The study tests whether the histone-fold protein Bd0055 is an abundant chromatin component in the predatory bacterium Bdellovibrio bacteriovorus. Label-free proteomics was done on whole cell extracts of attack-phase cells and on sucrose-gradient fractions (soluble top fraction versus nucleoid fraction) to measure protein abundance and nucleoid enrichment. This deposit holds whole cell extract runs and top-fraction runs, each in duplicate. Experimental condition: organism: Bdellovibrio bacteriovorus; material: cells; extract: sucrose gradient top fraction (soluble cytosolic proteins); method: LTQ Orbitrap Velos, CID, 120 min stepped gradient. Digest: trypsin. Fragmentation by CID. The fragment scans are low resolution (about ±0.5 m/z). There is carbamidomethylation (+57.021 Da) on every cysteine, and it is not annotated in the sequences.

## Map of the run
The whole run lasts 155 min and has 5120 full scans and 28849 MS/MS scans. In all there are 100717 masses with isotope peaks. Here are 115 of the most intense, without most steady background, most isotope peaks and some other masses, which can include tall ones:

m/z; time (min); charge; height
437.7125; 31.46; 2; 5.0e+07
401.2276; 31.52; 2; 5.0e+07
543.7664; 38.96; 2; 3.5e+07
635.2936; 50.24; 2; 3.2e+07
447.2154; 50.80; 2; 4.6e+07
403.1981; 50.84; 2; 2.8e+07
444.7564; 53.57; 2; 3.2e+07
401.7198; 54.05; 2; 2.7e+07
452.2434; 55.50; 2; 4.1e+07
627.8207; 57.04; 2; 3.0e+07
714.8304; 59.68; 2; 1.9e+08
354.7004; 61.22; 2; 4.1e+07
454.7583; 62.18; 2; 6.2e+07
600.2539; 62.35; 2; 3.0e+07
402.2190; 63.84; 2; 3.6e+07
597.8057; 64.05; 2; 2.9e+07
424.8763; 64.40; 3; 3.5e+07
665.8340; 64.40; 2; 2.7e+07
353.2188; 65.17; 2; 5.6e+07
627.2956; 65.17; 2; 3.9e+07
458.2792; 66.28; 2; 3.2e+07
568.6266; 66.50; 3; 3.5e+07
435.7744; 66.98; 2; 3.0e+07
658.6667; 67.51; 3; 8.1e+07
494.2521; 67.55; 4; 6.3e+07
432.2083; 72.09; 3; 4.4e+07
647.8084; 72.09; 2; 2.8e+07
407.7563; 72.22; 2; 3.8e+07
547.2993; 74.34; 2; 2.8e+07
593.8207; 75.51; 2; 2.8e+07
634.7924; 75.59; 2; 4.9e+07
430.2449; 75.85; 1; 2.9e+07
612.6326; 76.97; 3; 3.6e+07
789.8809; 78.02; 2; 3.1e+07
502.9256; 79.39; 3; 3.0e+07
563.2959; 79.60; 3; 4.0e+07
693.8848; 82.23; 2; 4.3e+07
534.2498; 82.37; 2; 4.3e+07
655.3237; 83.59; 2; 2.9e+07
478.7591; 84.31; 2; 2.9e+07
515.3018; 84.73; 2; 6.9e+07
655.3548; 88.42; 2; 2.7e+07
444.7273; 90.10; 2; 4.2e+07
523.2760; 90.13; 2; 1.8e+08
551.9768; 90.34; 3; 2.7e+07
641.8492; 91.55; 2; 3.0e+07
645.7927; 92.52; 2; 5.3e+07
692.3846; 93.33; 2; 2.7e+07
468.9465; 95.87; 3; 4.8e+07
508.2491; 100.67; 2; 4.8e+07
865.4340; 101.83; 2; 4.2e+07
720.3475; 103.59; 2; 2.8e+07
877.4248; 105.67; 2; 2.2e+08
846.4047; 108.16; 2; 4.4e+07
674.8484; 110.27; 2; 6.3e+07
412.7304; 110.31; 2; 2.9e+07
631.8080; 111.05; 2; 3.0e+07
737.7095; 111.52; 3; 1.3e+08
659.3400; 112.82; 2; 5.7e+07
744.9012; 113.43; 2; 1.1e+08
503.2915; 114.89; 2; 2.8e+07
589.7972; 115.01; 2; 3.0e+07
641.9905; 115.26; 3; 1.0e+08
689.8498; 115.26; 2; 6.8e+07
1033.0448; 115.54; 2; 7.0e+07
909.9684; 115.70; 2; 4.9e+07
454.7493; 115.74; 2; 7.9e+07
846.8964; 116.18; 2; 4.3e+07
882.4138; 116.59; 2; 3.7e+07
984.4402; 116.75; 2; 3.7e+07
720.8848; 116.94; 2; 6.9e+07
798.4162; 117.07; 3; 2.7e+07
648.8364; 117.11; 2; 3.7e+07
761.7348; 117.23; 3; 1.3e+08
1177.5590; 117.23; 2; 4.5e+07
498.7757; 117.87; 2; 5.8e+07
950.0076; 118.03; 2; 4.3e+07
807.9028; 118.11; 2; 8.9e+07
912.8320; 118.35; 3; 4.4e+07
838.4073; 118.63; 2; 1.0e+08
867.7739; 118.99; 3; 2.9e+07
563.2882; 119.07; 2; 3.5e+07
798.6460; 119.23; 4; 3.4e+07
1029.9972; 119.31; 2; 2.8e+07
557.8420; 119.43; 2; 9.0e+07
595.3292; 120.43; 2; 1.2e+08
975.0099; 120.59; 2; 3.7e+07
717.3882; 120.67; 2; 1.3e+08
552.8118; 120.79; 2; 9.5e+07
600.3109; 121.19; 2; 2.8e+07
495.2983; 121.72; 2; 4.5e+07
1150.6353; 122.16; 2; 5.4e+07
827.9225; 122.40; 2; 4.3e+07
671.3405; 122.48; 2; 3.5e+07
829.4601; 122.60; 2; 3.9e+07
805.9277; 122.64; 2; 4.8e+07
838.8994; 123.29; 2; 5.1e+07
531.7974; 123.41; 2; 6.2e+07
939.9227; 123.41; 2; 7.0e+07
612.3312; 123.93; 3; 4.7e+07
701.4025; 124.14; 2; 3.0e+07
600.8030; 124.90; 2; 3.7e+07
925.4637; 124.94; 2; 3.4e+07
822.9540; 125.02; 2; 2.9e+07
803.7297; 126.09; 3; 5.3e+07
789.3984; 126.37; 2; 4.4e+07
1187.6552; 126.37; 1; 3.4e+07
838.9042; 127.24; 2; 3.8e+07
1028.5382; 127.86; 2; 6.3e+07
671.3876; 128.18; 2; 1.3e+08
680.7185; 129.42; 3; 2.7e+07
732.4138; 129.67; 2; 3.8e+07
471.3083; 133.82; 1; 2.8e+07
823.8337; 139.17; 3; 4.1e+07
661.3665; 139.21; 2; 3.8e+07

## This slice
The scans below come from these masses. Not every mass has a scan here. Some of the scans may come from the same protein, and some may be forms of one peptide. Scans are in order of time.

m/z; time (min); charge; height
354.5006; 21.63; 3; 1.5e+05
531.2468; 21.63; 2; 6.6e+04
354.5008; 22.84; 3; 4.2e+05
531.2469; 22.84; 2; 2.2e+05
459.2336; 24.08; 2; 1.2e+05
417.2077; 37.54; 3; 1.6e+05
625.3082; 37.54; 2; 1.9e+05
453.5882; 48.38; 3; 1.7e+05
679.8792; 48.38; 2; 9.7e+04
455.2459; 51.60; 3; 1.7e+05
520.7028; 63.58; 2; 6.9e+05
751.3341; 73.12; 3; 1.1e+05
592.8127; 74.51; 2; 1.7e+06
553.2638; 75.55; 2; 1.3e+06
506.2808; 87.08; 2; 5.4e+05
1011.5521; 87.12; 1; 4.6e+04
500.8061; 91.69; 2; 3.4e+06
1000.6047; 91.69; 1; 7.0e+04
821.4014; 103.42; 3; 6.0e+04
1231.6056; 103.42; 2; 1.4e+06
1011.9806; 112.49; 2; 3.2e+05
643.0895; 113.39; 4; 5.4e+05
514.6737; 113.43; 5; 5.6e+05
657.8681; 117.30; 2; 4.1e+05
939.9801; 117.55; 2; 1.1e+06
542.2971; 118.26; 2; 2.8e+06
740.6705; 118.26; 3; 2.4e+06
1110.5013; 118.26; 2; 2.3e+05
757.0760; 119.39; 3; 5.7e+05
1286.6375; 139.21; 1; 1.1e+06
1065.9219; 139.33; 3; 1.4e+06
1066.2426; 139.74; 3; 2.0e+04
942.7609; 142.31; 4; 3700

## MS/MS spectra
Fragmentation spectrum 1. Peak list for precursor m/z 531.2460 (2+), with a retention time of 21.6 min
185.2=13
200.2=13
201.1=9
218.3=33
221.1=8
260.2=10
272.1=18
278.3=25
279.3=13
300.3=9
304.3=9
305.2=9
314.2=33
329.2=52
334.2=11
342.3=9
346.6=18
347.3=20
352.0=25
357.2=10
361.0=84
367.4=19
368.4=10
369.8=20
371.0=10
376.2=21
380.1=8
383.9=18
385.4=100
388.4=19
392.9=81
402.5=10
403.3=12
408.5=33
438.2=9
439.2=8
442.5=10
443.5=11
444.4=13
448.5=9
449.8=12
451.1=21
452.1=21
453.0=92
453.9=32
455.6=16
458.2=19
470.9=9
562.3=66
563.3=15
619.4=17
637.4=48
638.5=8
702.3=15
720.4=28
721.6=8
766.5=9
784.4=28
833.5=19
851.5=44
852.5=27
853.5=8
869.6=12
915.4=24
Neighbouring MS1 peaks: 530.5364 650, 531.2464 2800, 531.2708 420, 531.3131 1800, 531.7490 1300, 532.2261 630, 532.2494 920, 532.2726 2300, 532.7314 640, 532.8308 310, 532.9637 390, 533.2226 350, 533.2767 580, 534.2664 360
Peak assignments: 385.4 b3+; 392.9 b6++; 562.3 y4+; 637.4 b5+; 784.4 b6+; 278.3 y2+; 915.4 b7+; 833.5 y6+; 367.4 b3-H2O+; 619.4 b5-H2O+; 563.3 y4+ 13C; 260.2 y2-H2O+; 638.5 b5+ 13C
Top candidate: IDRDHM[Oxidation]MK [0.95]
From: Putative methyl accepting chemotaxis protein (Bd1340, Q6MNB9)

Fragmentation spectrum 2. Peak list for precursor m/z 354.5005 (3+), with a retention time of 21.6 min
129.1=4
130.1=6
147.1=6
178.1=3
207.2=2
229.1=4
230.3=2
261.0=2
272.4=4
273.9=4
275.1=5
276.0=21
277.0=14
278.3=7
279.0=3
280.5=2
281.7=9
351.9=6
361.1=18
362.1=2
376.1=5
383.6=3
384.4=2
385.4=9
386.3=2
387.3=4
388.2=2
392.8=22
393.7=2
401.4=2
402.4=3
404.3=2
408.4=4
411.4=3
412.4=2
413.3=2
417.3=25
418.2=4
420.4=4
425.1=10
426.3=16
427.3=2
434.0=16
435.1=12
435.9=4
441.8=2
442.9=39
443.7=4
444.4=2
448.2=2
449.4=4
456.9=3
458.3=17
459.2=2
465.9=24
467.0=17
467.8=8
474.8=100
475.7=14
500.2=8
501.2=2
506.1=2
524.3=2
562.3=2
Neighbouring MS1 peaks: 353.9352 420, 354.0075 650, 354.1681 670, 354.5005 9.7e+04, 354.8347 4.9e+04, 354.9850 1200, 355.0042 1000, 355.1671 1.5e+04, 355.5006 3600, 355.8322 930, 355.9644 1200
Same neutral mass as scan 1, at another charge and at about the same time. Recurring here: scan 1's b3+, b6++ and y4+.
Peak assignments: 474.8 y7++; 417.3 y6++; 392.8 b6++; 458.3 b7++; 425.1 y3+; 385.4 b3+; 281.7 y4++; 500.2 b4+; 147.1 y1+; 229.1 b2+; 562.3 y4+; 501.2 b4+ 13C; 386.3 b3+ 13C
Top candidate: IDRDHM[Oxidation]MK [0.90]; alternatively IDRDHMM[Oxidation]K [0.10]
From: Putative methyl accepting chemotaxis protein (Bd1340, Q6MNB9)

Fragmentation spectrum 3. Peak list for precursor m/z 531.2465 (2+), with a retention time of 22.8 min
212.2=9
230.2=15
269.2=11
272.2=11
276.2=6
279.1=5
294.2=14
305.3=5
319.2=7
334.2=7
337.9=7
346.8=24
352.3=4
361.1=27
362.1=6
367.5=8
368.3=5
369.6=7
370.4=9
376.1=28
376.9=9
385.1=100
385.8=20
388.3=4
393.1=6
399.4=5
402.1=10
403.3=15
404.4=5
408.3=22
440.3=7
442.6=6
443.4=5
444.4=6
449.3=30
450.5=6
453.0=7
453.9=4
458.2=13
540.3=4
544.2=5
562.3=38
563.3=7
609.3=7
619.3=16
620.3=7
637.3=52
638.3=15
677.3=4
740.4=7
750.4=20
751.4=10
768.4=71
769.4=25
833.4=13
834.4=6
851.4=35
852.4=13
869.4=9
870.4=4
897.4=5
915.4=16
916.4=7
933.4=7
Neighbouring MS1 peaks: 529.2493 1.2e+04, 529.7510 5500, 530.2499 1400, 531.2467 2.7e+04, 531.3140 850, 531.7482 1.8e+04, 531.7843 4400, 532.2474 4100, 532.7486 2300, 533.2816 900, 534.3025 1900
Same precursor as scan 1. A modification may sit on another residue here, which would move the fragments between the two sites. Shared peaks include scan 1's b5+, b7+, y4+ and y6+.
Peak assignments: 385.1 b3+ or b6++; 768.4 b6+; 637.3 b5+; 562.3 y4+; 769.4 b6+ 13C; 750.4 b6-H2O+; 619.3 b5-H2O+; 915.4 b7+; 638.3 b5+ 13C; 294.2 y2+; 833.4 y6+; 458.2 b7++; 212.2 b2-NH3+; 609.3 a5+; 740.4 a6+; 563.3 y4+ 13C; 916.4 b7+ 13C; 276.2 y2-H2O+; 834.4 y6+ 13C; 544.2 y4-H2O+; 897.4 b7-H2O+; 677.3 y5+
Top candidate: IDRDHMM[Oxidation]K [0.98]
From: Putative methyl accepting chemotaxis protein (Bd1340, Q6MNB9)

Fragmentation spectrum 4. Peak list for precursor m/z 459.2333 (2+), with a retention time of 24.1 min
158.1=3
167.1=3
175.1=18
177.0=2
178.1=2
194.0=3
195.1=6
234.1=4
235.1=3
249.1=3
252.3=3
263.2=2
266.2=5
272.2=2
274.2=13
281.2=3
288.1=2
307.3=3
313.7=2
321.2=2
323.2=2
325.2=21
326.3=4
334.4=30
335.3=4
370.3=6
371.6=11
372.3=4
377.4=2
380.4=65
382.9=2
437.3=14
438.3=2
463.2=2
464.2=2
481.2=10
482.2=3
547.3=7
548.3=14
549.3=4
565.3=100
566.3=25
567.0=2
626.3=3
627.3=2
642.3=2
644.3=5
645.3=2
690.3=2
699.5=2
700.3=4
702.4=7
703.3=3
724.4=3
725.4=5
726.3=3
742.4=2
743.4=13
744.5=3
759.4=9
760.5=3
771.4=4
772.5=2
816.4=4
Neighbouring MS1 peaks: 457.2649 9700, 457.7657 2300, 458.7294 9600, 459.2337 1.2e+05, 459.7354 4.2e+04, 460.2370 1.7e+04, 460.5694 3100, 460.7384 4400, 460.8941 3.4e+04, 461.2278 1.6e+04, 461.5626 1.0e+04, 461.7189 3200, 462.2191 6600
Peak assignments: 565.3 y4+; 380.4 y6++; 566.3 y4+ 13C; 325.2 a4+; 175.1 y1+; 548.3 y4-NH3+; 437.3 y3+; 743.4 b7+; 274.2 y2+; 481.2 b5+; 759.4 y6+; 702.4 y5+; 547.3 y4-H2O+; 644.3 b6+; 725.4 b7-H2O+; 549.3 y4-NH3+ 13C; 816.4 y7+; 703.3 y5+ 13C; 482.2 b5+ 13C; 744.5 b7+ 13C; 626.3 b6-H2O+; 760.5 y6+ 13C; 158.1 y1-NH3+; 742.4 y6-NH3+; 464.2 b5-NH3+; 645.3 b6+ 13C; 463.2 b5-H2O+; 438.3 y3+ 13C
Top candidate: TGGHQYVR [0.99]
From: Protein-tyrosine phosphatase 2 (Bd1204, Q6MNP0)

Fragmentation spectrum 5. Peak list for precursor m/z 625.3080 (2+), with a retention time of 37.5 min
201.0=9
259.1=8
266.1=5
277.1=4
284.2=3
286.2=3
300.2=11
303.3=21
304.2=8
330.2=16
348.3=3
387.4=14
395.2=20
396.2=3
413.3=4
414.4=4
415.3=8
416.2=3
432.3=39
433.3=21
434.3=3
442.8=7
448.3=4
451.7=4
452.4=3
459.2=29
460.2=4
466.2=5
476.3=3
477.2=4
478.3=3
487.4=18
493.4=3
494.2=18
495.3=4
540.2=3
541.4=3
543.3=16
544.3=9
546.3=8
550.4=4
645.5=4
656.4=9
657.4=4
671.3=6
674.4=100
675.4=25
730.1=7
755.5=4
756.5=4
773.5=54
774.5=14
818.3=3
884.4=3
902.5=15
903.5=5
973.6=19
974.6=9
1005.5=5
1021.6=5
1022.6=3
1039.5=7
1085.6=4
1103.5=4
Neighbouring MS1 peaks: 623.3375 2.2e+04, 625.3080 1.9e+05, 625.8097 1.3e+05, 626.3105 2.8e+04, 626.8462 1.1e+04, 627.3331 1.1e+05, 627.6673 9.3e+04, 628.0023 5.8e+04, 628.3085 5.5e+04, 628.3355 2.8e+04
Peak assignments: 674.4 y5+; 773.5 y6+; 432.3 y3+; 459.2 b4-H2O+; 675.4 y5+ 13C; 303.3 y2+; 973.6 y8+; 487.4 y8++; 330.2 b3-H2O+; 543.3 y4-H2O+; 902.5 y7+; 387.4 y6++; 774.5 y6+ 13C; 656.4 y5-H2O+; 974.6 y8+ 13C; 259.1 b2-H2O+; 415.3 y3-NH3+; 671.3 b6-H2O+; 903.5 y7+ 13C; 755.5 y6-H2O+; 277.1 b2+; 1085.6 b9-H2O+; 477.2 b4+; 818.3 b7+; 348.3 b3+; 884.4 y7-H2O+; 286.2 y2-NH3+
Top candidate: EM[Oxidation]AEVLEERK [0.99]
From: Putative methyl accepting chemotaxis protein (Bd1340, Q6MNB9)

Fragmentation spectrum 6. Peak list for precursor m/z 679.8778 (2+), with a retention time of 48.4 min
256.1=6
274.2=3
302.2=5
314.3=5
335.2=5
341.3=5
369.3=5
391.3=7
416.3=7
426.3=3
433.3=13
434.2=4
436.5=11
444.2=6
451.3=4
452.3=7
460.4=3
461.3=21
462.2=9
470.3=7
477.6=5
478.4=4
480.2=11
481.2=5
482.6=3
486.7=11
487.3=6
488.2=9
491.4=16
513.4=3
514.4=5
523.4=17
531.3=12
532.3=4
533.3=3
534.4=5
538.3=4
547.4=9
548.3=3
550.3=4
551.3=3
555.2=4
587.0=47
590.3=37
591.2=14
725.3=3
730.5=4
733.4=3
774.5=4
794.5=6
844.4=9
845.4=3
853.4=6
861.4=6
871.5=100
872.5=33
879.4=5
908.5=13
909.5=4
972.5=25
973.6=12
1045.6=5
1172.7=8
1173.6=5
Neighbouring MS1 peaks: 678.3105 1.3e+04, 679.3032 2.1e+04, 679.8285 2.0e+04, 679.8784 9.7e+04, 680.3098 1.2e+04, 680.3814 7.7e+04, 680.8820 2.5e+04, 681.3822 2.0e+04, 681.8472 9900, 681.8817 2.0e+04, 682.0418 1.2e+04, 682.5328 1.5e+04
Peak assignments: 871.5 y8+; 587.0 y11++; 872.5 y8+ 13C; 972.5 y9+; 908.5 b9-NH3+; 531.3 y5+; 973.6 y9+ 13C; 486.7 y9++; 436.5 y8++; 488.2 b5+; 1172.7 y11+; 470.3 b5-H2O+; 416.3 y4-H2O+; 256.1 b3-H2O+; 853.4 y8-H2O+; 335.2 y3+; 1173.6 y11+ 13C; 369.3 b4-H2O+; 909.5 b9-NH3+ 13C; 434.2 y4+; 532.3 y5+ 13C; 774.5 y7+; 274.2 b3+
Top candidate: SVSLTPDKPVSTK [0.99]
From: Protein-tyrosine phosphatase 2 (Bd1204, Q6MNP0)

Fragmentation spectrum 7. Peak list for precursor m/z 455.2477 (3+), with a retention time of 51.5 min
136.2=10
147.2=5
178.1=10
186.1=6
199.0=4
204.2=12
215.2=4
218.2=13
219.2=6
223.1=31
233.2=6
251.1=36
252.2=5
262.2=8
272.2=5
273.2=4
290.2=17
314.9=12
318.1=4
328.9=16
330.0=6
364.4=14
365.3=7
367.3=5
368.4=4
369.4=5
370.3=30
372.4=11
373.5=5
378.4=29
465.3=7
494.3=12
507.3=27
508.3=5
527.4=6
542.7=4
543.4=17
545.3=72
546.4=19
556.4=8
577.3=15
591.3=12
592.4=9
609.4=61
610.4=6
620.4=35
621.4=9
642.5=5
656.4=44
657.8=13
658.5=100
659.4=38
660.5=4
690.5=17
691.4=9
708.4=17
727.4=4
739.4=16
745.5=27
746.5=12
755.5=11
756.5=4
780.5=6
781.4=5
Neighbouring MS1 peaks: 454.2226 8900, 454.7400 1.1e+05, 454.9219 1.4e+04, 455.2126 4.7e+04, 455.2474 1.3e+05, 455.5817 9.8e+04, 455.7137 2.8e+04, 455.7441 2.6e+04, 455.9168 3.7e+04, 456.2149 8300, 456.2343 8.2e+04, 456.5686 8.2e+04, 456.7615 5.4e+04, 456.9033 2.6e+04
Peak assignments: 609.4 y5+; 656.4 b6+; 378.4 b7++; 690.5 y6-H2O+; 543.4 b5+; 708.4 y6+; 328.9 b6++; 494.3 y4+; 591.3 y5-H2O+; 755.5 b7+; 691.4 y6-H2O+ 13C; 610.4 y5+ 13C; 272.2 b5++; 147.2 y1+; 756.5 b7+ 13C
Top candidate: VRGTEIVDTM[Oxidation]VK [0.90]
From: Putative methyl accepting chemotaxis protein (Bd1340, Q6MNB9)

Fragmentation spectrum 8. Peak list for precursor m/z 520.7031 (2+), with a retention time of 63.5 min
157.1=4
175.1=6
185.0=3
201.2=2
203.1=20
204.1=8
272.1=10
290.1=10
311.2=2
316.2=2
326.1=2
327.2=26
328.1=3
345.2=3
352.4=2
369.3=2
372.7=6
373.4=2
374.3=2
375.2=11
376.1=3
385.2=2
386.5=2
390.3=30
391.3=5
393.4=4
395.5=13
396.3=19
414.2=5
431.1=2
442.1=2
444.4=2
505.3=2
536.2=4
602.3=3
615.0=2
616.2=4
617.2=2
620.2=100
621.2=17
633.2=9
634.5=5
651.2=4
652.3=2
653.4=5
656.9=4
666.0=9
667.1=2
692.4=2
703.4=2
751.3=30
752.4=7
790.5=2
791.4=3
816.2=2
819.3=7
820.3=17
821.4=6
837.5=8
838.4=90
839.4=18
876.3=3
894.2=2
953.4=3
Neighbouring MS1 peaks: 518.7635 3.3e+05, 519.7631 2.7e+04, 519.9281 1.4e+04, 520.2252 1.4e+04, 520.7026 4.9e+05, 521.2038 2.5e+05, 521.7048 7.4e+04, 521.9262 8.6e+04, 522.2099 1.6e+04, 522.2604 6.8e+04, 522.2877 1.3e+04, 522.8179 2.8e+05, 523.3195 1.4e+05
Peak assignments: 620.2 y5+; 838.4 y7+; 390.3 y3+; 751.3 y6+; 203.1 b2+; 839.4 y7+ 13C; 621.2 y5+ 13C; 820.3 y7-H2O+; 272.1 b3-H2O+; 290.1 b3+; 633.2 b6-H2O+; 837.5 b7+; 204.1 y2+; 752.4 y6+ 13C; 819.3 b7-H2O+; 175.1 a2+; 391.3 y3+ 13C; 536.2 b5+; 651.2 b6+; 602.3 y5-H2O+; 185.0 b2-H2O+; 953.4 y8+; 876.3 b8-H2O+; 894.2 b8+; 505.3 y4+; 652.3 b6+ 13C
Top candidate: SDSMDDWGK [0.99]
From: Putative methyl accepting chemotaxis protein (Bd1340, Q6MNB9)

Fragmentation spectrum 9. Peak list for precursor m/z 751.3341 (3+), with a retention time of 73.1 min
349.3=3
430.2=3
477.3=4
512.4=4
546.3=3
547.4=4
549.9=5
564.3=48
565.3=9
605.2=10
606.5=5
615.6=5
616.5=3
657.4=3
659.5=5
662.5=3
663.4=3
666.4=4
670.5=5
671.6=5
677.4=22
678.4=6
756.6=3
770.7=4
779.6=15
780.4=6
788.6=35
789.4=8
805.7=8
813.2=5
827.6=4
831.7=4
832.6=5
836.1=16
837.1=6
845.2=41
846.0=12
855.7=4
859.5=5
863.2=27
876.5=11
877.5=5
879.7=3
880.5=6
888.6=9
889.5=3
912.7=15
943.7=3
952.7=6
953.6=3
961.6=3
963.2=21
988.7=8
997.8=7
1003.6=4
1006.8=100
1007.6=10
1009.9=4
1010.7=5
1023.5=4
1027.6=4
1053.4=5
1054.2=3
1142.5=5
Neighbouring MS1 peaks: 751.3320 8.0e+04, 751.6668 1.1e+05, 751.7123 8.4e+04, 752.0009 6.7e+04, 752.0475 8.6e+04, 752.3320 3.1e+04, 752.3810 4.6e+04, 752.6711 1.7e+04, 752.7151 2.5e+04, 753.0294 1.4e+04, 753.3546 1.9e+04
Peak assignments: 564.3 y5+; 845.2 b15++; 788.6 b14++; 677.4 y6+; 836.1 b15-H2O++; 779.6 b14-H2O++; 876.5 y8+; 565.3 y5+ 13C; 888.6 b16++; 880.5 b8+; 678.4 y6+ 13C; 1142.5 b10+; 877.5 y8+ 13C; 1027.6 b9+; 477.3 y4+; 1023.5 y9+; 855.7 y15++; 546.3 y5-H2O+; 430.2 b4+; 349.3 y3+
Top candidate: GDQEIHSLM[Oxidation]DSM[Oxidation]QAISQDSK [0.99]
From: Putative methyl accepting chemotaxis protein (Bd1340, Q6MNB9)

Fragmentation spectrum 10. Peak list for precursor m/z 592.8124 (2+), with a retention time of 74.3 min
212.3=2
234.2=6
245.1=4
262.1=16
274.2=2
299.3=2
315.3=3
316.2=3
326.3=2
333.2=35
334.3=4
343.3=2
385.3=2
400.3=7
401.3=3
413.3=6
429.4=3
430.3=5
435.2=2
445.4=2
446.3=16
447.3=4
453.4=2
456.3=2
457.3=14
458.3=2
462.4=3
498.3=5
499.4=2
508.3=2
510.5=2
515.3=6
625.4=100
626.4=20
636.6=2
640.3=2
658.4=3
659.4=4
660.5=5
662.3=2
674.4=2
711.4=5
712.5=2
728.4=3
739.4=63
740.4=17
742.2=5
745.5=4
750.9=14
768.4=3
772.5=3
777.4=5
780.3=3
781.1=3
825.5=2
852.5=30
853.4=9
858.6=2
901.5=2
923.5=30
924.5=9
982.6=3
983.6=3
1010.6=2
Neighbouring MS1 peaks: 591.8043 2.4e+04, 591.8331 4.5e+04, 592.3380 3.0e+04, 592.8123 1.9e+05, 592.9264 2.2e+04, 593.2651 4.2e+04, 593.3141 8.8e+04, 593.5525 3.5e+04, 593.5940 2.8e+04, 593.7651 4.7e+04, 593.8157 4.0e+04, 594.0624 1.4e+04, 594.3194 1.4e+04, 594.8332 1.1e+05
Peak assignments: 625.4 y7+; 739.4 y8+; 333.2 b3+; 923.5 y10+; 852.5 y9+; 626.4 y7+ 13C; 740.4 y8+ 13C; 262.1 b2+; 446.3 b4+; 457.3 y5+; 853.4 y9+ 13C; 924.5 y10+ 13C; 400.3 y4+; 234.2 a2+; 711.4 b7-NH3+; 245.1 b2-NH3+; 447.3 b4+ 13C; 429.4 b4-NH3+; 462.4 y10++; 728.4 b7+; 768.4 b8-NH3+; 316.2 b3-NH3+; 315.3 b3-H2O+; 982.6 a11+; 712.5 b7-NH3+ 13C; 343.3 y3+; 825.5 b9-NH3+; 458.3 y5+ 13C; 1010.6 b11+
Top candidate: NFALNPAGGPAR [0.99]
From: Putative methyl accepting chemotaxis protein (Bd1340, Q6MNB9)

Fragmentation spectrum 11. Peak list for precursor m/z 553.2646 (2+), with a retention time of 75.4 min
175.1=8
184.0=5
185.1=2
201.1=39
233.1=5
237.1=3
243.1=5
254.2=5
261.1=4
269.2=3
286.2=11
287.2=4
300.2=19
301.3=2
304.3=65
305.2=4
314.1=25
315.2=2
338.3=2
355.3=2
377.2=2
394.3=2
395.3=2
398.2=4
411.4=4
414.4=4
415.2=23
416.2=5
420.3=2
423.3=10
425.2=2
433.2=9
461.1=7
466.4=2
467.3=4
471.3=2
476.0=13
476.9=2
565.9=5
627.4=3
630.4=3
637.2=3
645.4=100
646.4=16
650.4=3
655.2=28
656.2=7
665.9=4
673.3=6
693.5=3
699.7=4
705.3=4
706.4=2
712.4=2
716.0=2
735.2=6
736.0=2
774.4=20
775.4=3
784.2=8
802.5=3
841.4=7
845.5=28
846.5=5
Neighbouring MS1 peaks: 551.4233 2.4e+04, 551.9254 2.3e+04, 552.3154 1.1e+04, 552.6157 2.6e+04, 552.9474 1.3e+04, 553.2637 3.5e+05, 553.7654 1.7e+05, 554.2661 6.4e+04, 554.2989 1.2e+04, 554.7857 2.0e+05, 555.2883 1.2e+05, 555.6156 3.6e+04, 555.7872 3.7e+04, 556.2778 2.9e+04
Peak assignments: 645.4 y5+; 304.3 y2+; 845.5 y7+; 314.1 b3-H2O+; 415.2 y3-H2O+; 774.4 y6+; 646.4 y5+ 13C; 286.2 y2-H2O+; 423.3 y7++; 433.2 y3+; 175.1 y1+; 461.1 b4+; 673.3 b6+; 243.1 b2-H2O+; 846.5 y7+ 13C; 233.1 a2+; 261.1 b2+; 802.5 b7+; 775.4 y6+ 13C; 627.4 y5-H2O+
Top candidate: EMAEVLEER [0.99]
From: Putative methyl accepting chemotaxis protein (Bd1340, Q6MNB9)

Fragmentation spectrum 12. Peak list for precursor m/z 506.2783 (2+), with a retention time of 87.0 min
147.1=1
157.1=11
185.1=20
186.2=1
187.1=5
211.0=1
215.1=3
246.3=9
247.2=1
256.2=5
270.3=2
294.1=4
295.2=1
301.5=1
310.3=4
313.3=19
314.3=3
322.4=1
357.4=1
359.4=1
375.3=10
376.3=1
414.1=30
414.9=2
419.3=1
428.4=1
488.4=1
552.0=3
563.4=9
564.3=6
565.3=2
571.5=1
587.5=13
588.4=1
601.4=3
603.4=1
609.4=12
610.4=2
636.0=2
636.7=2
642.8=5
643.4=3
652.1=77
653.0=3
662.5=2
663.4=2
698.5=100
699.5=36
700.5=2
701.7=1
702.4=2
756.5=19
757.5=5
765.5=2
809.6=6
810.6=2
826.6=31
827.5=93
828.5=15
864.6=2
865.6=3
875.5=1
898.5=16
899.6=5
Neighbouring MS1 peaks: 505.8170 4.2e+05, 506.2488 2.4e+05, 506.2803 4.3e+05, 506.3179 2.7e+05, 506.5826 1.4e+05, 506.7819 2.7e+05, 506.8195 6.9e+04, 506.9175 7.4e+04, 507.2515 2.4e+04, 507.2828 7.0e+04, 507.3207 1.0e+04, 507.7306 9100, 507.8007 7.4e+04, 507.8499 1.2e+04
Peak assignments: 827.5 y7+; 185.1 b2+; 756.5 y6+; 898.5 y8+; 828.5 y7+ 13C; 609.4 y5+; 157.1 a2+; 375.3 a4+; 809.6 y7-H2O+; 757.5 y6+ 13C; 899.6 y8+ 13C; 256.2 b3+; 310.3 y2+; 865.6 b8+; 810.6 y7-H2O+ 13C; 610.4 y5+ 13C
Top candidate: IAAFEAVYK [0.99]
From: Putative methyl accepting chemotaxis protein (Bd1340, Q6MNB9)

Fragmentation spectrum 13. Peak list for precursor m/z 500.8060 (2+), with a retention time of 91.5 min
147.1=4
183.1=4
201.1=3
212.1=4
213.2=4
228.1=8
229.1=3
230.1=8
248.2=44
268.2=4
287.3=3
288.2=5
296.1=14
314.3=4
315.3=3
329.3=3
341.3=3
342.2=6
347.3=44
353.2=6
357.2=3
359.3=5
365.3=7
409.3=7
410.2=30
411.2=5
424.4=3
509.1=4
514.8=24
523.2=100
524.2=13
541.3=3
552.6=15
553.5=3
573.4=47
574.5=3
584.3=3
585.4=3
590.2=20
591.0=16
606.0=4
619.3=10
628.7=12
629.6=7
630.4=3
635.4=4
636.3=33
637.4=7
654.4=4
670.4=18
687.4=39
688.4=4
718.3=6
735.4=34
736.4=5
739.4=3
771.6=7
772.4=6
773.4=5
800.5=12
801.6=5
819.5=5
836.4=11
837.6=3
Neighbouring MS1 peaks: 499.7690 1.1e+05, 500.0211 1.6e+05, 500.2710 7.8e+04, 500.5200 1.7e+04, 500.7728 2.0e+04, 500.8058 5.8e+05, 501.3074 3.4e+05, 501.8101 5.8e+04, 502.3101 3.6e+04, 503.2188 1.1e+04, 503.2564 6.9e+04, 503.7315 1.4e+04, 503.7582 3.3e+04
Peak assignments: 523.2 b5-H2O+; 573.4 y5+; 248.2 y2+; 347.3 y3+; 687.4 y6+; 735.4 b7-H2O+; 636.3 b6-H2O+; 410.2 b4-H2O+; 670.4 y6-NH3+; 296.1 b3-H2O+; 524.2 b5-H2O+ 13C; 800.5 y7+; 836.4 b8-H2O+; 230.1 y2-H2O+; 801.6 y7+ 13C; 688.4 y6+ 13C; 654.4 b6+; 147.1 y1+; 314.3 b3+; 183.1 b2-H2O+; 541.3 b5+; 329.3 y3-H2O+; 574.5 y5+ 13C; 201.1 b2+
Top candidate: EALNILVTK [0.99]
From: Putative methyl accepting chemotaxis protein (Bd1340, Q6MNB9)

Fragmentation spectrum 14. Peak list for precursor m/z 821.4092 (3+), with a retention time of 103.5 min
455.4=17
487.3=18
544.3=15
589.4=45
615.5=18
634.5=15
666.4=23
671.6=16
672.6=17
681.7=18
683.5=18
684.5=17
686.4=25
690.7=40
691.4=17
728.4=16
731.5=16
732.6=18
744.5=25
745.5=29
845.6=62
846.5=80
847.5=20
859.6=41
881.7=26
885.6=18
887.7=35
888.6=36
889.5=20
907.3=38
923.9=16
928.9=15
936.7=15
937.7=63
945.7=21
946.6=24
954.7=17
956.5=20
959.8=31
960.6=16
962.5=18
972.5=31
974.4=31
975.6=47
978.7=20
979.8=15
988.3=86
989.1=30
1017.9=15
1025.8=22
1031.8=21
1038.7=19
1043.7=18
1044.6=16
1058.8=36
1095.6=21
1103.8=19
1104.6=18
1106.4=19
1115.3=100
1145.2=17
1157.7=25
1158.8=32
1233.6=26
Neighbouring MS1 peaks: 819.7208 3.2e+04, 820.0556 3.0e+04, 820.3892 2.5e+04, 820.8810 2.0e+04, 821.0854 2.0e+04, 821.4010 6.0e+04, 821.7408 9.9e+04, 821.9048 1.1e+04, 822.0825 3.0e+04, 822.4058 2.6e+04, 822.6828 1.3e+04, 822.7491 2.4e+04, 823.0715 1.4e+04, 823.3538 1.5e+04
Peak assignments: 1115.3 b22++; 937.7 b19++; 589.4 y5+; 859.6 b17++ or y8+; 1058.8 b21++; 887.7 b18++; 1158.8 b23++; 972.5 b10+; 745.5 y7+; 881.7 y17++; 946.6 y9+; 1038.7 y20++; 1043.7 b11+; 885.6 b9+; 544.3 a6+
Top candidate: VSSLNAEIASASEEQSNGVNQISK [0.90]
From: Putative methyl accepting chemotaxis protein (Bd1340, Q6MNB9)

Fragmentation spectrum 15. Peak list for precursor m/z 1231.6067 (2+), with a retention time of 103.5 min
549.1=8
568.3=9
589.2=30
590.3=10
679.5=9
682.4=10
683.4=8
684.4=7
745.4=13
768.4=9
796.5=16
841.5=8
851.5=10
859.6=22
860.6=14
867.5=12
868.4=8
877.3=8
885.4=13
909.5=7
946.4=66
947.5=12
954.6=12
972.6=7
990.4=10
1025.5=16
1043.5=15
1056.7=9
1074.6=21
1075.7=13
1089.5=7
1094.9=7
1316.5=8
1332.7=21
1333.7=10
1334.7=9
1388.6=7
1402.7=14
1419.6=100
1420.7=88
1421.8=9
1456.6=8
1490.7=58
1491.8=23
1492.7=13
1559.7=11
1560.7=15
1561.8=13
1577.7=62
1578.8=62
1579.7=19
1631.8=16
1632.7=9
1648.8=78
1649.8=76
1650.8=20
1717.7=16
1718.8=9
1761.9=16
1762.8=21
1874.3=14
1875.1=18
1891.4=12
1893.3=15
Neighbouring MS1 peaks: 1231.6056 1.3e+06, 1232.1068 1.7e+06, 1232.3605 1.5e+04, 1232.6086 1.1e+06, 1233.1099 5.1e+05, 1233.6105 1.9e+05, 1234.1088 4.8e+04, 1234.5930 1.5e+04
The same neutral mass as scan 14, in a different charge state and at about the same time. Shared peaks include scan 14's b9+, b10+, b11+, y5+, y7+ and y9+.
Peak assignments: 1419.6 y13+; 1420.7 y13+ 13C; 1648.8 y16+; 1649.8 y16+ 13C; 946.4 y9+; 1577.7 y15+; 1578.8 y15+ 13C; 1490.7 y14+; 589.2 y5+; 1491.8 y14+ 13C; 859.6 y8+; 1762.8 y17+ 13C; 1074.6 y10+; 1332.7 y12+; 796.5 b8-H2O+; 1025.5 b11-H2O+; 1631.8 y16-NH3+; 1761.9 y17+; 1717.7 b17+; 1560.7 y15-NH3+; 1043.5 b11+; 1402.7 y13-NH3+; 860.6 y8+ 13C; 1075.7 y10+ 13C; 885.4 b9+; 1561.8 y15-NH3+ 13C; 745.4 y7+; 867.5 b9-H2O+; 947.5 y9+ 13C; 954.6 b10-H2O+; 1559.7 y15-H2O+; 1333.7 y12+ 13C; 590.3 y5+ 13C; 1632.7 y16-NH3+ 13C; 1718.8 b17+ 13C; 841.5 y8-H2O+; 972.6 b10+; 1388.6 b14+; 1094.9 y21++
Top candidate: VSSLNAEIASASEEQSNGVNQISK [0.99]
From: Putative methyl accepting chemotaxis protein (Bd1340, Q6MNB9)

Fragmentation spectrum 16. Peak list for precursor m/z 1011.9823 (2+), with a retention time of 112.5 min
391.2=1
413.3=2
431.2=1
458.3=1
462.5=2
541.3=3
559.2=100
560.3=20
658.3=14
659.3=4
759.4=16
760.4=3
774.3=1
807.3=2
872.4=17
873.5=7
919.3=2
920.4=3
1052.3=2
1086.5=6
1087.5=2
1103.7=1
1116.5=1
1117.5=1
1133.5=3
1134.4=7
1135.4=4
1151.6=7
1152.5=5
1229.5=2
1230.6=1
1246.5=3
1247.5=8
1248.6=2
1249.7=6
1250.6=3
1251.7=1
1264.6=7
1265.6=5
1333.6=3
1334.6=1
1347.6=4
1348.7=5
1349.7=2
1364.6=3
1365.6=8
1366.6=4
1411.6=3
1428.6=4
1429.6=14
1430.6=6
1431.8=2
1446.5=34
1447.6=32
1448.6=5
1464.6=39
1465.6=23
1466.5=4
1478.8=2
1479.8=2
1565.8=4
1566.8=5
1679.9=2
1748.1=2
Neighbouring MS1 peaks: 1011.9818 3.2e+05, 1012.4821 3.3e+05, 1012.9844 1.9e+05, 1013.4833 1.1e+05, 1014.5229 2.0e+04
Peak assignments: 559.2 y5+; 1464.6 b13+; 1446.5 b13-H2O+; 1447.6 b13-H2O+ 13C; 1465.6 b13+ 13C; 560.3 y5+ 13C; 872.4 y8+; 759.4 y7+; 658.3 y6+; 1365.6 b12+; 1247.5 b11-NH3+; 873.5 y8+ 13C; 1264.6 b11+; 1151.6 b10+; 1134.4 b10-NH3+; 1249.7 y11+; 1086.5 y10+; 1348.7 b12-NH3+; 1265.6 b11+ 13C; 1152.5 b10+ 13C; 659.3 b6+; 1565.8 y14+; 1366.6 b12+ 13C; 1135.4 b10-NH3+ 13C; 1246.5 b11-H2O+; 1133.5 b10-H2O+; 541.3 y5-H2O+; 1364.6 y12+; 1250.6 y11+ 13C; 760.4 y7+ 13C; 920.4 b8-NH3+; 1052.3 b9+; 1248.6 b11-NH3+ 13C; 1349.7 b12-NH3+ 13C; 1087.5 y10+ 13C; 774.3 b7+; 391.2 y3+
Top candidate: NTELSNDYDVLTVPADEK [0.99]
From: Protein-tyrosine phosphatase 2 (Bd1204, Q6MNP0)

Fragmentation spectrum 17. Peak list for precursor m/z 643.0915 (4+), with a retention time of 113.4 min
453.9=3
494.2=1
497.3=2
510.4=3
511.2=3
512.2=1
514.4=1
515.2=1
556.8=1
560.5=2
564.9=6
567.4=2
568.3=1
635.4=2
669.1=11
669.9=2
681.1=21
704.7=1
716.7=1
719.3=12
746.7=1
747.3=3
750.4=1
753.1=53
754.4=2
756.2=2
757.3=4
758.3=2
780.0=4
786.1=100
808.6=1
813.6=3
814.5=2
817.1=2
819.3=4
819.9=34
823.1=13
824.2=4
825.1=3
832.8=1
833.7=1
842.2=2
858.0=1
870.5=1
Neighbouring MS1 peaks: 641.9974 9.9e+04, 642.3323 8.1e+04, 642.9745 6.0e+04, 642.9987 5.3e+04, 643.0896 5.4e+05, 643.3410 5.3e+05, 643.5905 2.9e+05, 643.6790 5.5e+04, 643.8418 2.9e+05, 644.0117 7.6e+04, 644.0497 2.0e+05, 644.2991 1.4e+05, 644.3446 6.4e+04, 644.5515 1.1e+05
Peak assignments: 786.1 y20+++; 753.1 y19+++; 819.9 y21+++; 681.1 y17+++; 719.3 y18+++; 669.1 y11++; 453.9 y7++; 510.4 b9++
Top candidate: LTVTDHVRPVDSEVDRFIESVR [0.99]
From: Protein-tyrosine phosphatase 2 (Bd1204, Q6MNP0)

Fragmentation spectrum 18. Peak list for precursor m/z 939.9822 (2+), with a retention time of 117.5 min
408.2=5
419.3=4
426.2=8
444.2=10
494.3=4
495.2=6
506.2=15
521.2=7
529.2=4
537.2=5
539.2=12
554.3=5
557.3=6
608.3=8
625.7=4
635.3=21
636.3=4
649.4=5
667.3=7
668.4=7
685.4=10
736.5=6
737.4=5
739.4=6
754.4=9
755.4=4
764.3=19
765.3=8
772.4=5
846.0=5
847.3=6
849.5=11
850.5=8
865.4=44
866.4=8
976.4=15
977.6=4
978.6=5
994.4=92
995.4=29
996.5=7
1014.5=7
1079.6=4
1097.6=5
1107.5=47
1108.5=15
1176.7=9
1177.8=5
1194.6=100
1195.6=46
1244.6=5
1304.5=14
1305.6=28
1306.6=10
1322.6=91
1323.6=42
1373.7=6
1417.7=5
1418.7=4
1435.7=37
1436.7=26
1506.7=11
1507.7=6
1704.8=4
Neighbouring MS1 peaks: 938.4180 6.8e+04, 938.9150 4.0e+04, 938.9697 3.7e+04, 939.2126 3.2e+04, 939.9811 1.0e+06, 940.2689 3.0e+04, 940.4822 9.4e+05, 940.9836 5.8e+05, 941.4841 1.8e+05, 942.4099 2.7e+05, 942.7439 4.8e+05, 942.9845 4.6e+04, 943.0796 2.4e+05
Peak assignments: 1194.6 y10+; 994.4 y8+; 1322.6 y11+; 1107.5 y9+; 1195.6 y10+ 13C; 865.4 y7+; 1323.6 y11+ 13C; 1435.7 y12+; 995.4 y8+ 13C; 1305.6 y11-NH3+; 1436.7 y12+ 13C; 635.3 y5+; 764.3 y6+; 1108.5 y9+ 13C; 506.2 y4+; 976.4 y8-H2O+; 1304.5 y11-H2O+; 539.2 b6-H2O+; 1506.7 y13+; 685.4 b7+; 1306.6 y11-NH3+ 13C; 444.2 b5+; 754.4 b8-H2O+; 866.4 y7+ 13C; 426.2 b5-H2O+; 765.3 y6+ 13C; 667.3 b7-H2O+; 1014.5 b10+; 1507.7 y13+ 13C; 847.3 y7-H2O+; 1373.7 b13+; 557.3 b6+; 1417.7 y12-H2O+; 772.4 b8+; 1097.6 b11-H2O+; 554.3 y9++; 1244.6 b12+; 846.0 y15-H2O++; 419.3 y3+; 636.3 y5+ 13C; 1704.8 b16+; 977.6 y8-H2O+ 13C
Top candidate: IGTTAIQSIETEESMIR [0.99]
From: Protein-tyrosine phosphatase 2 (Bd1204, Q6MNP0)

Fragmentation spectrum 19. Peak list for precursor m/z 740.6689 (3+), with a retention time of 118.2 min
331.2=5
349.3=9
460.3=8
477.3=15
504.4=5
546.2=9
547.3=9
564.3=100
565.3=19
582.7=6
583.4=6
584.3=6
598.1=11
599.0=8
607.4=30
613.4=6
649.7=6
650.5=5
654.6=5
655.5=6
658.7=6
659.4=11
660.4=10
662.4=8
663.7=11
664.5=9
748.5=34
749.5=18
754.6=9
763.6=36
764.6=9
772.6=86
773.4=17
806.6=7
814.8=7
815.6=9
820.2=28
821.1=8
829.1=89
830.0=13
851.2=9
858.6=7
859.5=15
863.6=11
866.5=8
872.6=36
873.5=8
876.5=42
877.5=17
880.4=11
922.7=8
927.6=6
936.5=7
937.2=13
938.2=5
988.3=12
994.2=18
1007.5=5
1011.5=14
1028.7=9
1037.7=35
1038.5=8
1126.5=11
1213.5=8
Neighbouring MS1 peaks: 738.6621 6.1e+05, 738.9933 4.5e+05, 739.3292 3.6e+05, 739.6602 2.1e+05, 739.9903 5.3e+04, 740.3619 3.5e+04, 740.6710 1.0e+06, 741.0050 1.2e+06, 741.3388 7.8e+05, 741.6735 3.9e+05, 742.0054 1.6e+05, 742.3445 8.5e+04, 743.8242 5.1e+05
Compared with scan 9, this peptide measures about 32.00 Da lighter. The peaks in common include that scan's b8+, y3+, y4+, y5+ and y8+. Shifted by that mass, divided by the ion's charge: that scan's b14++ to 772.6, b15++ to 829.1, b16++ to 872.6.
Peak assignments: 564.3 y5+; 829.1 b15++; 772.6 b14++; 876.5 y8+; 763.6 b14-H2O++; 872.6 b16++; 1037.7 b19++; 748.5 y7+; 607.4 b11++; 565.3 y5+ 13C; 994.2 b18++; 749.5 y7+ 13C; 877.5 y8+ 13C; 859.5 y8-NH3+; 477.3 y4+; 1011.5 b9+; 863.6 b16-H2O++; 659.4 y6-H2O+; 880.4 b8+; 1126.5 b10+; 546.2 y5-H2O+; 349.3 y3+; 460.3 y4-NH3+; 1213.5 b11+; 936.5 b17++; 927.6 b17-H2O++; 331.2 y3-H2O+; 1007.5 y9+; 504.4 y9++
Top candidate: GDQEIHSLMDSMQAISQDSK [0.99]
From: Putative methyl accepting chemotaxis protein (Bd1340, Q6MNB9)

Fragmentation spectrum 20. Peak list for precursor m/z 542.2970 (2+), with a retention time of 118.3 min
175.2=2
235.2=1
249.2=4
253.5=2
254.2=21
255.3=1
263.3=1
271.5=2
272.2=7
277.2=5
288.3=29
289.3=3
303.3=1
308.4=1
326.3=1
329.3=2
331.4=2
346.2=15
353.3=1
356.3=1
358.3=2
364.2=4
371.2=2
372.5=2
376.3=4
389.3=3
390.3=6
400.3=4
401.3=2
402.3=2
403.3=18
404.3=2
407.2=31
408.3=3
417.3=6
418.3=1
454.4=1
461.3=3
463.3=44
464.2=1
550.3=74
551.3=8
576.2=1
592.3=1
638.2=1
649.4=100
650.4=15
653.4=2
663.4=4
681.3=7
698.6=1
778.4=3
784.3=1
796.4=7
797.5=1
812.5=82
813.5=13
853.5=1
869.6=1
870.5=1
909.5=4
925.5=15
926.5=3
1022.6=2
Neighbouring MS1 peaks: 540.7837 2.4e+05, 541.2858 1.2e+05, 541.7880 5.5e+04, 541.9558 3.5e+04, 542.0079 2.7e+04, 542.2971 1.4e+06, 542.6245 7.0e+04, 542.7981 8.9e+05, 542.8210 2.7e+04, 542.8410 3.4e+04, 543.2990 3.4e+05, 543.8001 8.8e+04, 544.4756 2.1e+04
Peak assignments: 649.4 y5+; 812.5 y6+; 550.3 y4+; 463.3 y7++; 288.3 y2+; 254.2 b3-H2O+; 403.3 y3+; 650.4 y5+ 13C; 925.5 y7+; 813.5 y6+ 13C; 551.3 y4+ 13C; 272.2 b3+; 681.3 b6+; 796.4 b7+; 417.3 b4-H2O+; 663.4 b6-H2O+; 909.5 b8+; 778.4 b7-H2O+; 926.5 y7+ 13C; 404.3 y3+ 13C; 797.5 b7+ 13C; 418.3 b4-H2O+ 13C
Top candidate: ASLYVFDLR [0.99]
From: Protein-tyrosine phosphatase 2 (Bd1204, Q6MNP0)

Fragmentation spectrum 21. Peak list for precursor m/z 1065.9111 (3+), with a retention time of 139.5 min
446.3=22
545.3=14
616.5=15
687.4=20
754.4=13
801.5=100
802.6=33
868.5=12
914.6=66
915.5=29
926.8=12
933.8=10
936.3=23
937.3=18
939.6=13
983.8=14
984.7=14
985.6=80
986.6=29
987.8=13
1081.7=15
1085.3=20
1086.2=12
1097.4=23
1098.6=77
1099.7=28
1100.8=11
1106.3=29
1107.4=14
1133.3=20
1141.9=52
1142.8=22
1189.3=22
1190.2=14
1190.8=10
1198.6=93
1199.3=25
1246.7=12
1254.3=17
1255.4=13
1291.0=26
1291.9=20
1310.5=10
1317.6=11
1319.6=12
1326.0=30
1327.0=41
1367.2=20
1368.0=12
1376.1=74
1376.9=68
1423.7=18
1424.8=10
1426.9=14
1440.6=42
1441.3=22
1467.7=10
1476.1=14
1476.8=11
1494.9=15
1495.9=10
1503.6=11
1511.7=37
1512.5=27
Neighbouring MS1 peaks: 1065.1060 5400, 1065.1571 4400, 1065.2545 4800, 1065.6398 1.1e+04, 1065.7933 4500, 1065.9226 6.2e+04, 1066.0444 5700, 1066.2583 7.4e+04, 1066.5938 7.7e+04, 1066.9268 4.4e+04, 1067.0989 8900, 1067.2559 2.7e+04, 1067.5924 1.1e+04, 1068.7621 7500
Peak assignments: 801.5 y8+; 1198.6 b21++; 985.6 y10+; 1098.6 y11+; 1376.1 b25++; 914.6 y9+; 1141.9 b20++; 1440.6 b26++; 1511.7 b28++; 802.6 y8+ 13C; 915.5 y9+ 13C; 986.6 y10+ 13C; 1106.3 b19++ or y21-H2O++; 1099.7 y11+ 13C; 1291.0 b23++; 1097.4 b19-H2O++; 936.3 b16++; 1189.3 b21-H2O++; 446.3 y4+; 687.4 y7+; 616.5 y6+; 1081.7 y11-NH3+; 1494.9 b13+; 545.3 y5+; 1476.1 b27++; 1426.9 y14+; 754.4 b6+; 868.5 b7+; 1476.8 b13-H2O+; 1495.9 b13+ 13C
Top candidate: RIEEIINVIDDIAFQTNLLALNAAVEAAR [0.90]
From: Putative methyl accepting chemotaxis protein (Bd1340, Q6MNB9)

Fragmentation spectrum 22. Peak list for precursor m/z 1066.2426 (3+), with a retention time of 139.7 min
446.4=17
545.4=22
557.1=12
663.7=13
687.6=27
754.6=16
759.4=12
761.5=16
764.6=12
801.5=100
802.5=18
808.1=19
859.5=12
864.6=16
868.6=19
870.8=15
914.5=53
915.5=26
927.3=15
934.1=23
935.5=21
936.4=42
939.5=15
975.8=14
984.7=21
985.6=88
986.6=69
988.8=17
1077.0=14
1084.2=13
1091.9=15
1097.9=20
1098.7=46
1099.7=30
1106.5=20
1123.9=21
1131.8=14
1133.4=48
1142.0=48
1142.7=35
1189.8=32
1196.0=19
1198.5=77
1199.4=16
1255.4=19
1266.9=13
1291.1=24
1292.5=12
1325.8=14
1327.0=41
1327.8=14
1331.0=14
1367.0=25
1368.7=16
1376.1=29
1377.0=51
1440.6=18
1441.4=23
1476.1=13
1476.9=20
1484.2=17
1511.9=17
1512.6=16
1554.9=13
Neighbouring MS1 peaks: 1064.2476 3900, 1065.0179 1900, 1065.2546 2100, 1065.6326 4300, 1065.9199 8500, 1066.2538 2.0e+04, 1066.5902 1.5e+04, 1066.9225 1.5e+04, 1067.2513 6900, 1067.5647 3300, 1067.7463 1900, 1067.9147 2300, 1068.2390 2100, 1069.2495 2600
Peak assignments: 801.5 y8+; 985.6 y10+; 1198.5 b21++; 986.6 y10+ 13C; 914.5 y9+; 1142.0 b20++; 1133.4 b20-H2O++; 1098.7 y11+; 936.4 b16++; 1327.0 b24++; 1189.8 b21-H2O++; 1099.7 y11+ 13C; 687.6 y7+; 915.5 y9+ 13C; 545.4 y5+; 984.7 b17-H2O++; 1097.9 b19-H2O++; 802.5 y8+ 13C; 446.4 y4+; 1511.9 b28++ or y28-H2O++; 754.6 b6+; 1325.8 y13+; 1554.9 y15+
Top candidate: RIEEIIN[Deamidated]VIDDIAFQTNLLALNAAVEAAR [0.40]; alternatively RIEEIINVIDDIAFQ[Deamidated]TNLLALNAAVEAAR [0.40]; alternatively RIEEIINVIDDIAFQTN[Deamidated]LLALNAAVEAAR [0.05]
From: Putative methyl accepting chemotaxis protein (Bd1340, Q6MNB9)

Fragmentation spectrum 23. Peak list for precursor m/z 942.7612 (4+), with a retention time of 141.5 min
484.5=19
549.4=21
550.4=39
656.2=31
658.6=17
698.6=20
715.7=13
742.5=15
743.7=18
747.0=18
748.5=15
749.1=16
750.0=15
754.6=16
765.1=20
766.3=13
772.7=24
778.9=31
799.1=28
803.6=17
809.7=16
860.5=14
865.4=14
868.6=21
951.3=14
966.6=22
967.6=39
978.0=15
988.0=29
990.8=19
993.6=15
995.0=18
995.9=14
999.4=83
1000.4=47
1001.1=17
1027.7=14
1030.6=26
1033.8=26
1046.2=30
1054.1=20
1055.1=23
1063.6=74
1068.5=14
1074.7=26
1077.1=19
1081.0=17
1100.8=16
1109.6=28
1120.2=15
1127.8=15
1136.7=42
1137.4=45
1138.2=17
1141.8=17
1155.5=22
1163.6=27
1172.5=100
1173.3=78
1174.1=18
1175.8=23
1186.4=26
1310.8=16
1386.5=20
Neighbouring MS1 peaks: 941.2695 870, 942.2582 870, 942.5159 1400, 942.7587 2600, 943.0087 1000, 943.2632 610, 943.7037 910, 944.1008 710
Peak assignments: 1172.5 y23++; 1063.6 y21++; 1137.4 y22++; 967.6 b8+; 656.2 b11++; 778.9 y16++; 868.6 b7+; 484.5 b8++; 1141.8 b20++; 754.6 b6+; 1310.8 b11+
Top candidate: RIEEIINVIDDIAFQTNLLALN[Deamidated]AAVEAARAGEQGK picked at isotope +1 [0.25]; alternatively RIEEIINVIDDIAFQTN[Deamidated]LLALNAAVEAARAGEQGK picked at isotope +1 [0.20]; alternatively RIEEIINVIDDIAFQTNLLALNAAVEAARAGEQ[Deamidated]GK picked at isotope +1 [0.10]; alternatively RIEEIINVIDDIAFQTNLLALNAAVEAARAGEQGK picked at isotope +2 [0.10]
From: Putative methyl accepting chemotaxis protein (Bd1340, Q6MNB9), if the peptide is right

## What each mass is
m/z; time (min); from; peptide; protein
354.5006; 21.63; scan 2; IDRDHM[Oxidation]MK (site uncertain); Putative methyl accepting chemotaxis protein (Q6MNB9)
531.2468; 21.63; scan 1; IDRDHM[Oxidation]MK; Putative methyl accepting chemotaxis protein (Q6MNB9)
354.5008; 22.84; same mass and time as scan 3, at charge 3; IDRDHMM[Oxidation]K; Putative methyl accepting chemotaxis protein (Q6MNB9)
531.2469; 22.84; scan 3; IDRDHMM[Oxidation]K; Putative methyl accepting chemotaxis protein (Q6MNB9)
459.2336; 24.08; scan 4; TGGHQYVR; Protein-tyrosine phosphatase 2 (Q6MNP0)
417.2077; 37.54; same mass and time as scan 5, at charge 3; EM[Oxidation]AEVLEERK; Putative methyl accepting chemotaxis protein (Q6MNB9)
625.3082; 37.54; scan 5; EM[Oxidation]AEVLEERK; Putative methyl accepting chemotaxis protein (Q6MNB9)
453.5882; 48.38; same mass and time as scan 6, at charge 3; SVSLTPDKPVSTK; Protein-tyrosine phosphatase 2 (Q6MNP0)
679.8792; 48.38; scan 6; SVSLTPDKPVSTK; Protein-tyrosine phosphatase 2 (Q6MNP0)
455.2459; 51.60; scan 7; VRGTEIVDTM[Oxidation]VK; Putative methyl accepting chemotaxis protein (Q6MNB9)
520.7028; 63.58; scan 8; SDSMDDWGK; Putative methyl accepting chemotaxis protein (Q6MNB9)
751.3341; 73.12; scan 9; GDQEIHSLM[Oxidation]DSM[Oxidation]QAISQDSK; Putative methyl accepting chemotaxis protein (Q6MNB9)
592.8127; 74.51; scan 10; NFALNPAGGPAR; Putative methyl accepting chemotaxis protein (Q6MNB9)
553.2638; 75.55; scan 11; EMAEVLEER; Putative methyl accepting chemotaxis protein (Q6MNB9)
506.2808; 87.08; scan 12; IAAFEAVYK; Putative methyl accepting chemotaxis protein (Q6MNB9)
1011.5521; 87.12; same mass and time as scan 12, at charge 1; IAAFEAVYK; Putative methyl accepting chemotaxis protein (Q6MNB9)
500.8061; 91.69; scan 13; EALNILVTK; Putative methyl accepting chemotaxis protein (Q6MNB9)
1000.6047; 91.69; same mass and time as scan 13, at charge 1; EALNILVTK; Putative methyl accepting chemotaxis protein (Q6MNB9)
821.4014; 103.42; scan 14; VSSLNAEIASASEEQSNGVNQISK; Putative methyl accepting chemotaxis protein (Q6MNB9)
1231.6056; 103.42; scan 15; VSSLNAEIASASEEQSNGVNQISK; Putative methyl accepting chemotaxis protein (Q6MNB9)
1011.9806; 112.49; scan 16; NTELSNDYDVLTVPADEK; Protein-tyrosine phosphatase 2 (Q6MNP0)
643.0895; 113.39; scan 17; LTVTDHVRPVDSEVDRFIESVR; Protein-tyrosine phosphatase 2 (Q6MNP0)
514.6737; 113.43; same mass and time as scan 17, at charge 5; LTVTDHVRPVDSEVDRFIESVR; Protein-tyrosine phosphatase 2 (Q6MNP0)
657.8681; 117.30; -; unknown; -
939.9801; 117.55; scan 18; IGTTAIQSIETEESMIR; Protein-tyrosine phosphatase 2 (Q6MNP0)
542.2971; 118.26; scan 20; ASLYVFDLR; Protein-tyrosine phosphatase 2 (Q6MNP0)
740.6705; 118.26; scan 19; GDQEIHSLMDSMQAISQDSK; Putative methyl accepting chemotaxis protein (Q6MNB9)
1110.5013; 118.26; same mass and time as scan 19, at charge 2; GDQEIHSLMDSMQAISQDSK; Putative methyl accepting chemotaxis protein (Q6MNB9)
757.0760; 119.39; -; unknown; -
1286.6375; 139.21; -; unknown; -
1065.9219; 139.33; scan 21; RIEEIINVIDDIAFQTNLLALNAAVEAAR; Putative methyl accepting chemotaxis protein (Q6MNB9)
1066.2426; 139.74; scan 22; RIEEIIN[Deamidated]VIDDIAFQTNLLALNAAVEAAR (site uncertain); Putative methyl accepting chemotaxis protein (Q6MNB9)
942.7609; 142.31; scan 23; RIEEIINVIDDIAFQTNLLALN[Deamidated]AAVEAARAGEQGK picked at isotope +1 (only a guess); Putative methyl accepting chemotaxis protein (Q6MNB9), if the peptide is right

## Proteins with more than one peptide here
- Scans 1, 2, 3, 5, 7, 8, 9, 10, 11, 12, 13, 14, 15, 19, 21 and 22: 11 peptides of Putative methyl accepting chemotaxis protein (Bd1340, Q6MNB9). These scans cover residues 50-57, 69-80, 93-102, 113-121, 141-149, 155-166, 293-341, 405-428 and 516-524 of its 531 residues. Scan 23 may belong here too.
- Scans 4, 6, 16, 17, 18 and 20: 6 peptides of Protein-tyrosine phosphatase 2 (Bd1204, Q6MNP0). These scans cover residues 20-32, 93-101, 148-194 and 238-255 of its 293 residues.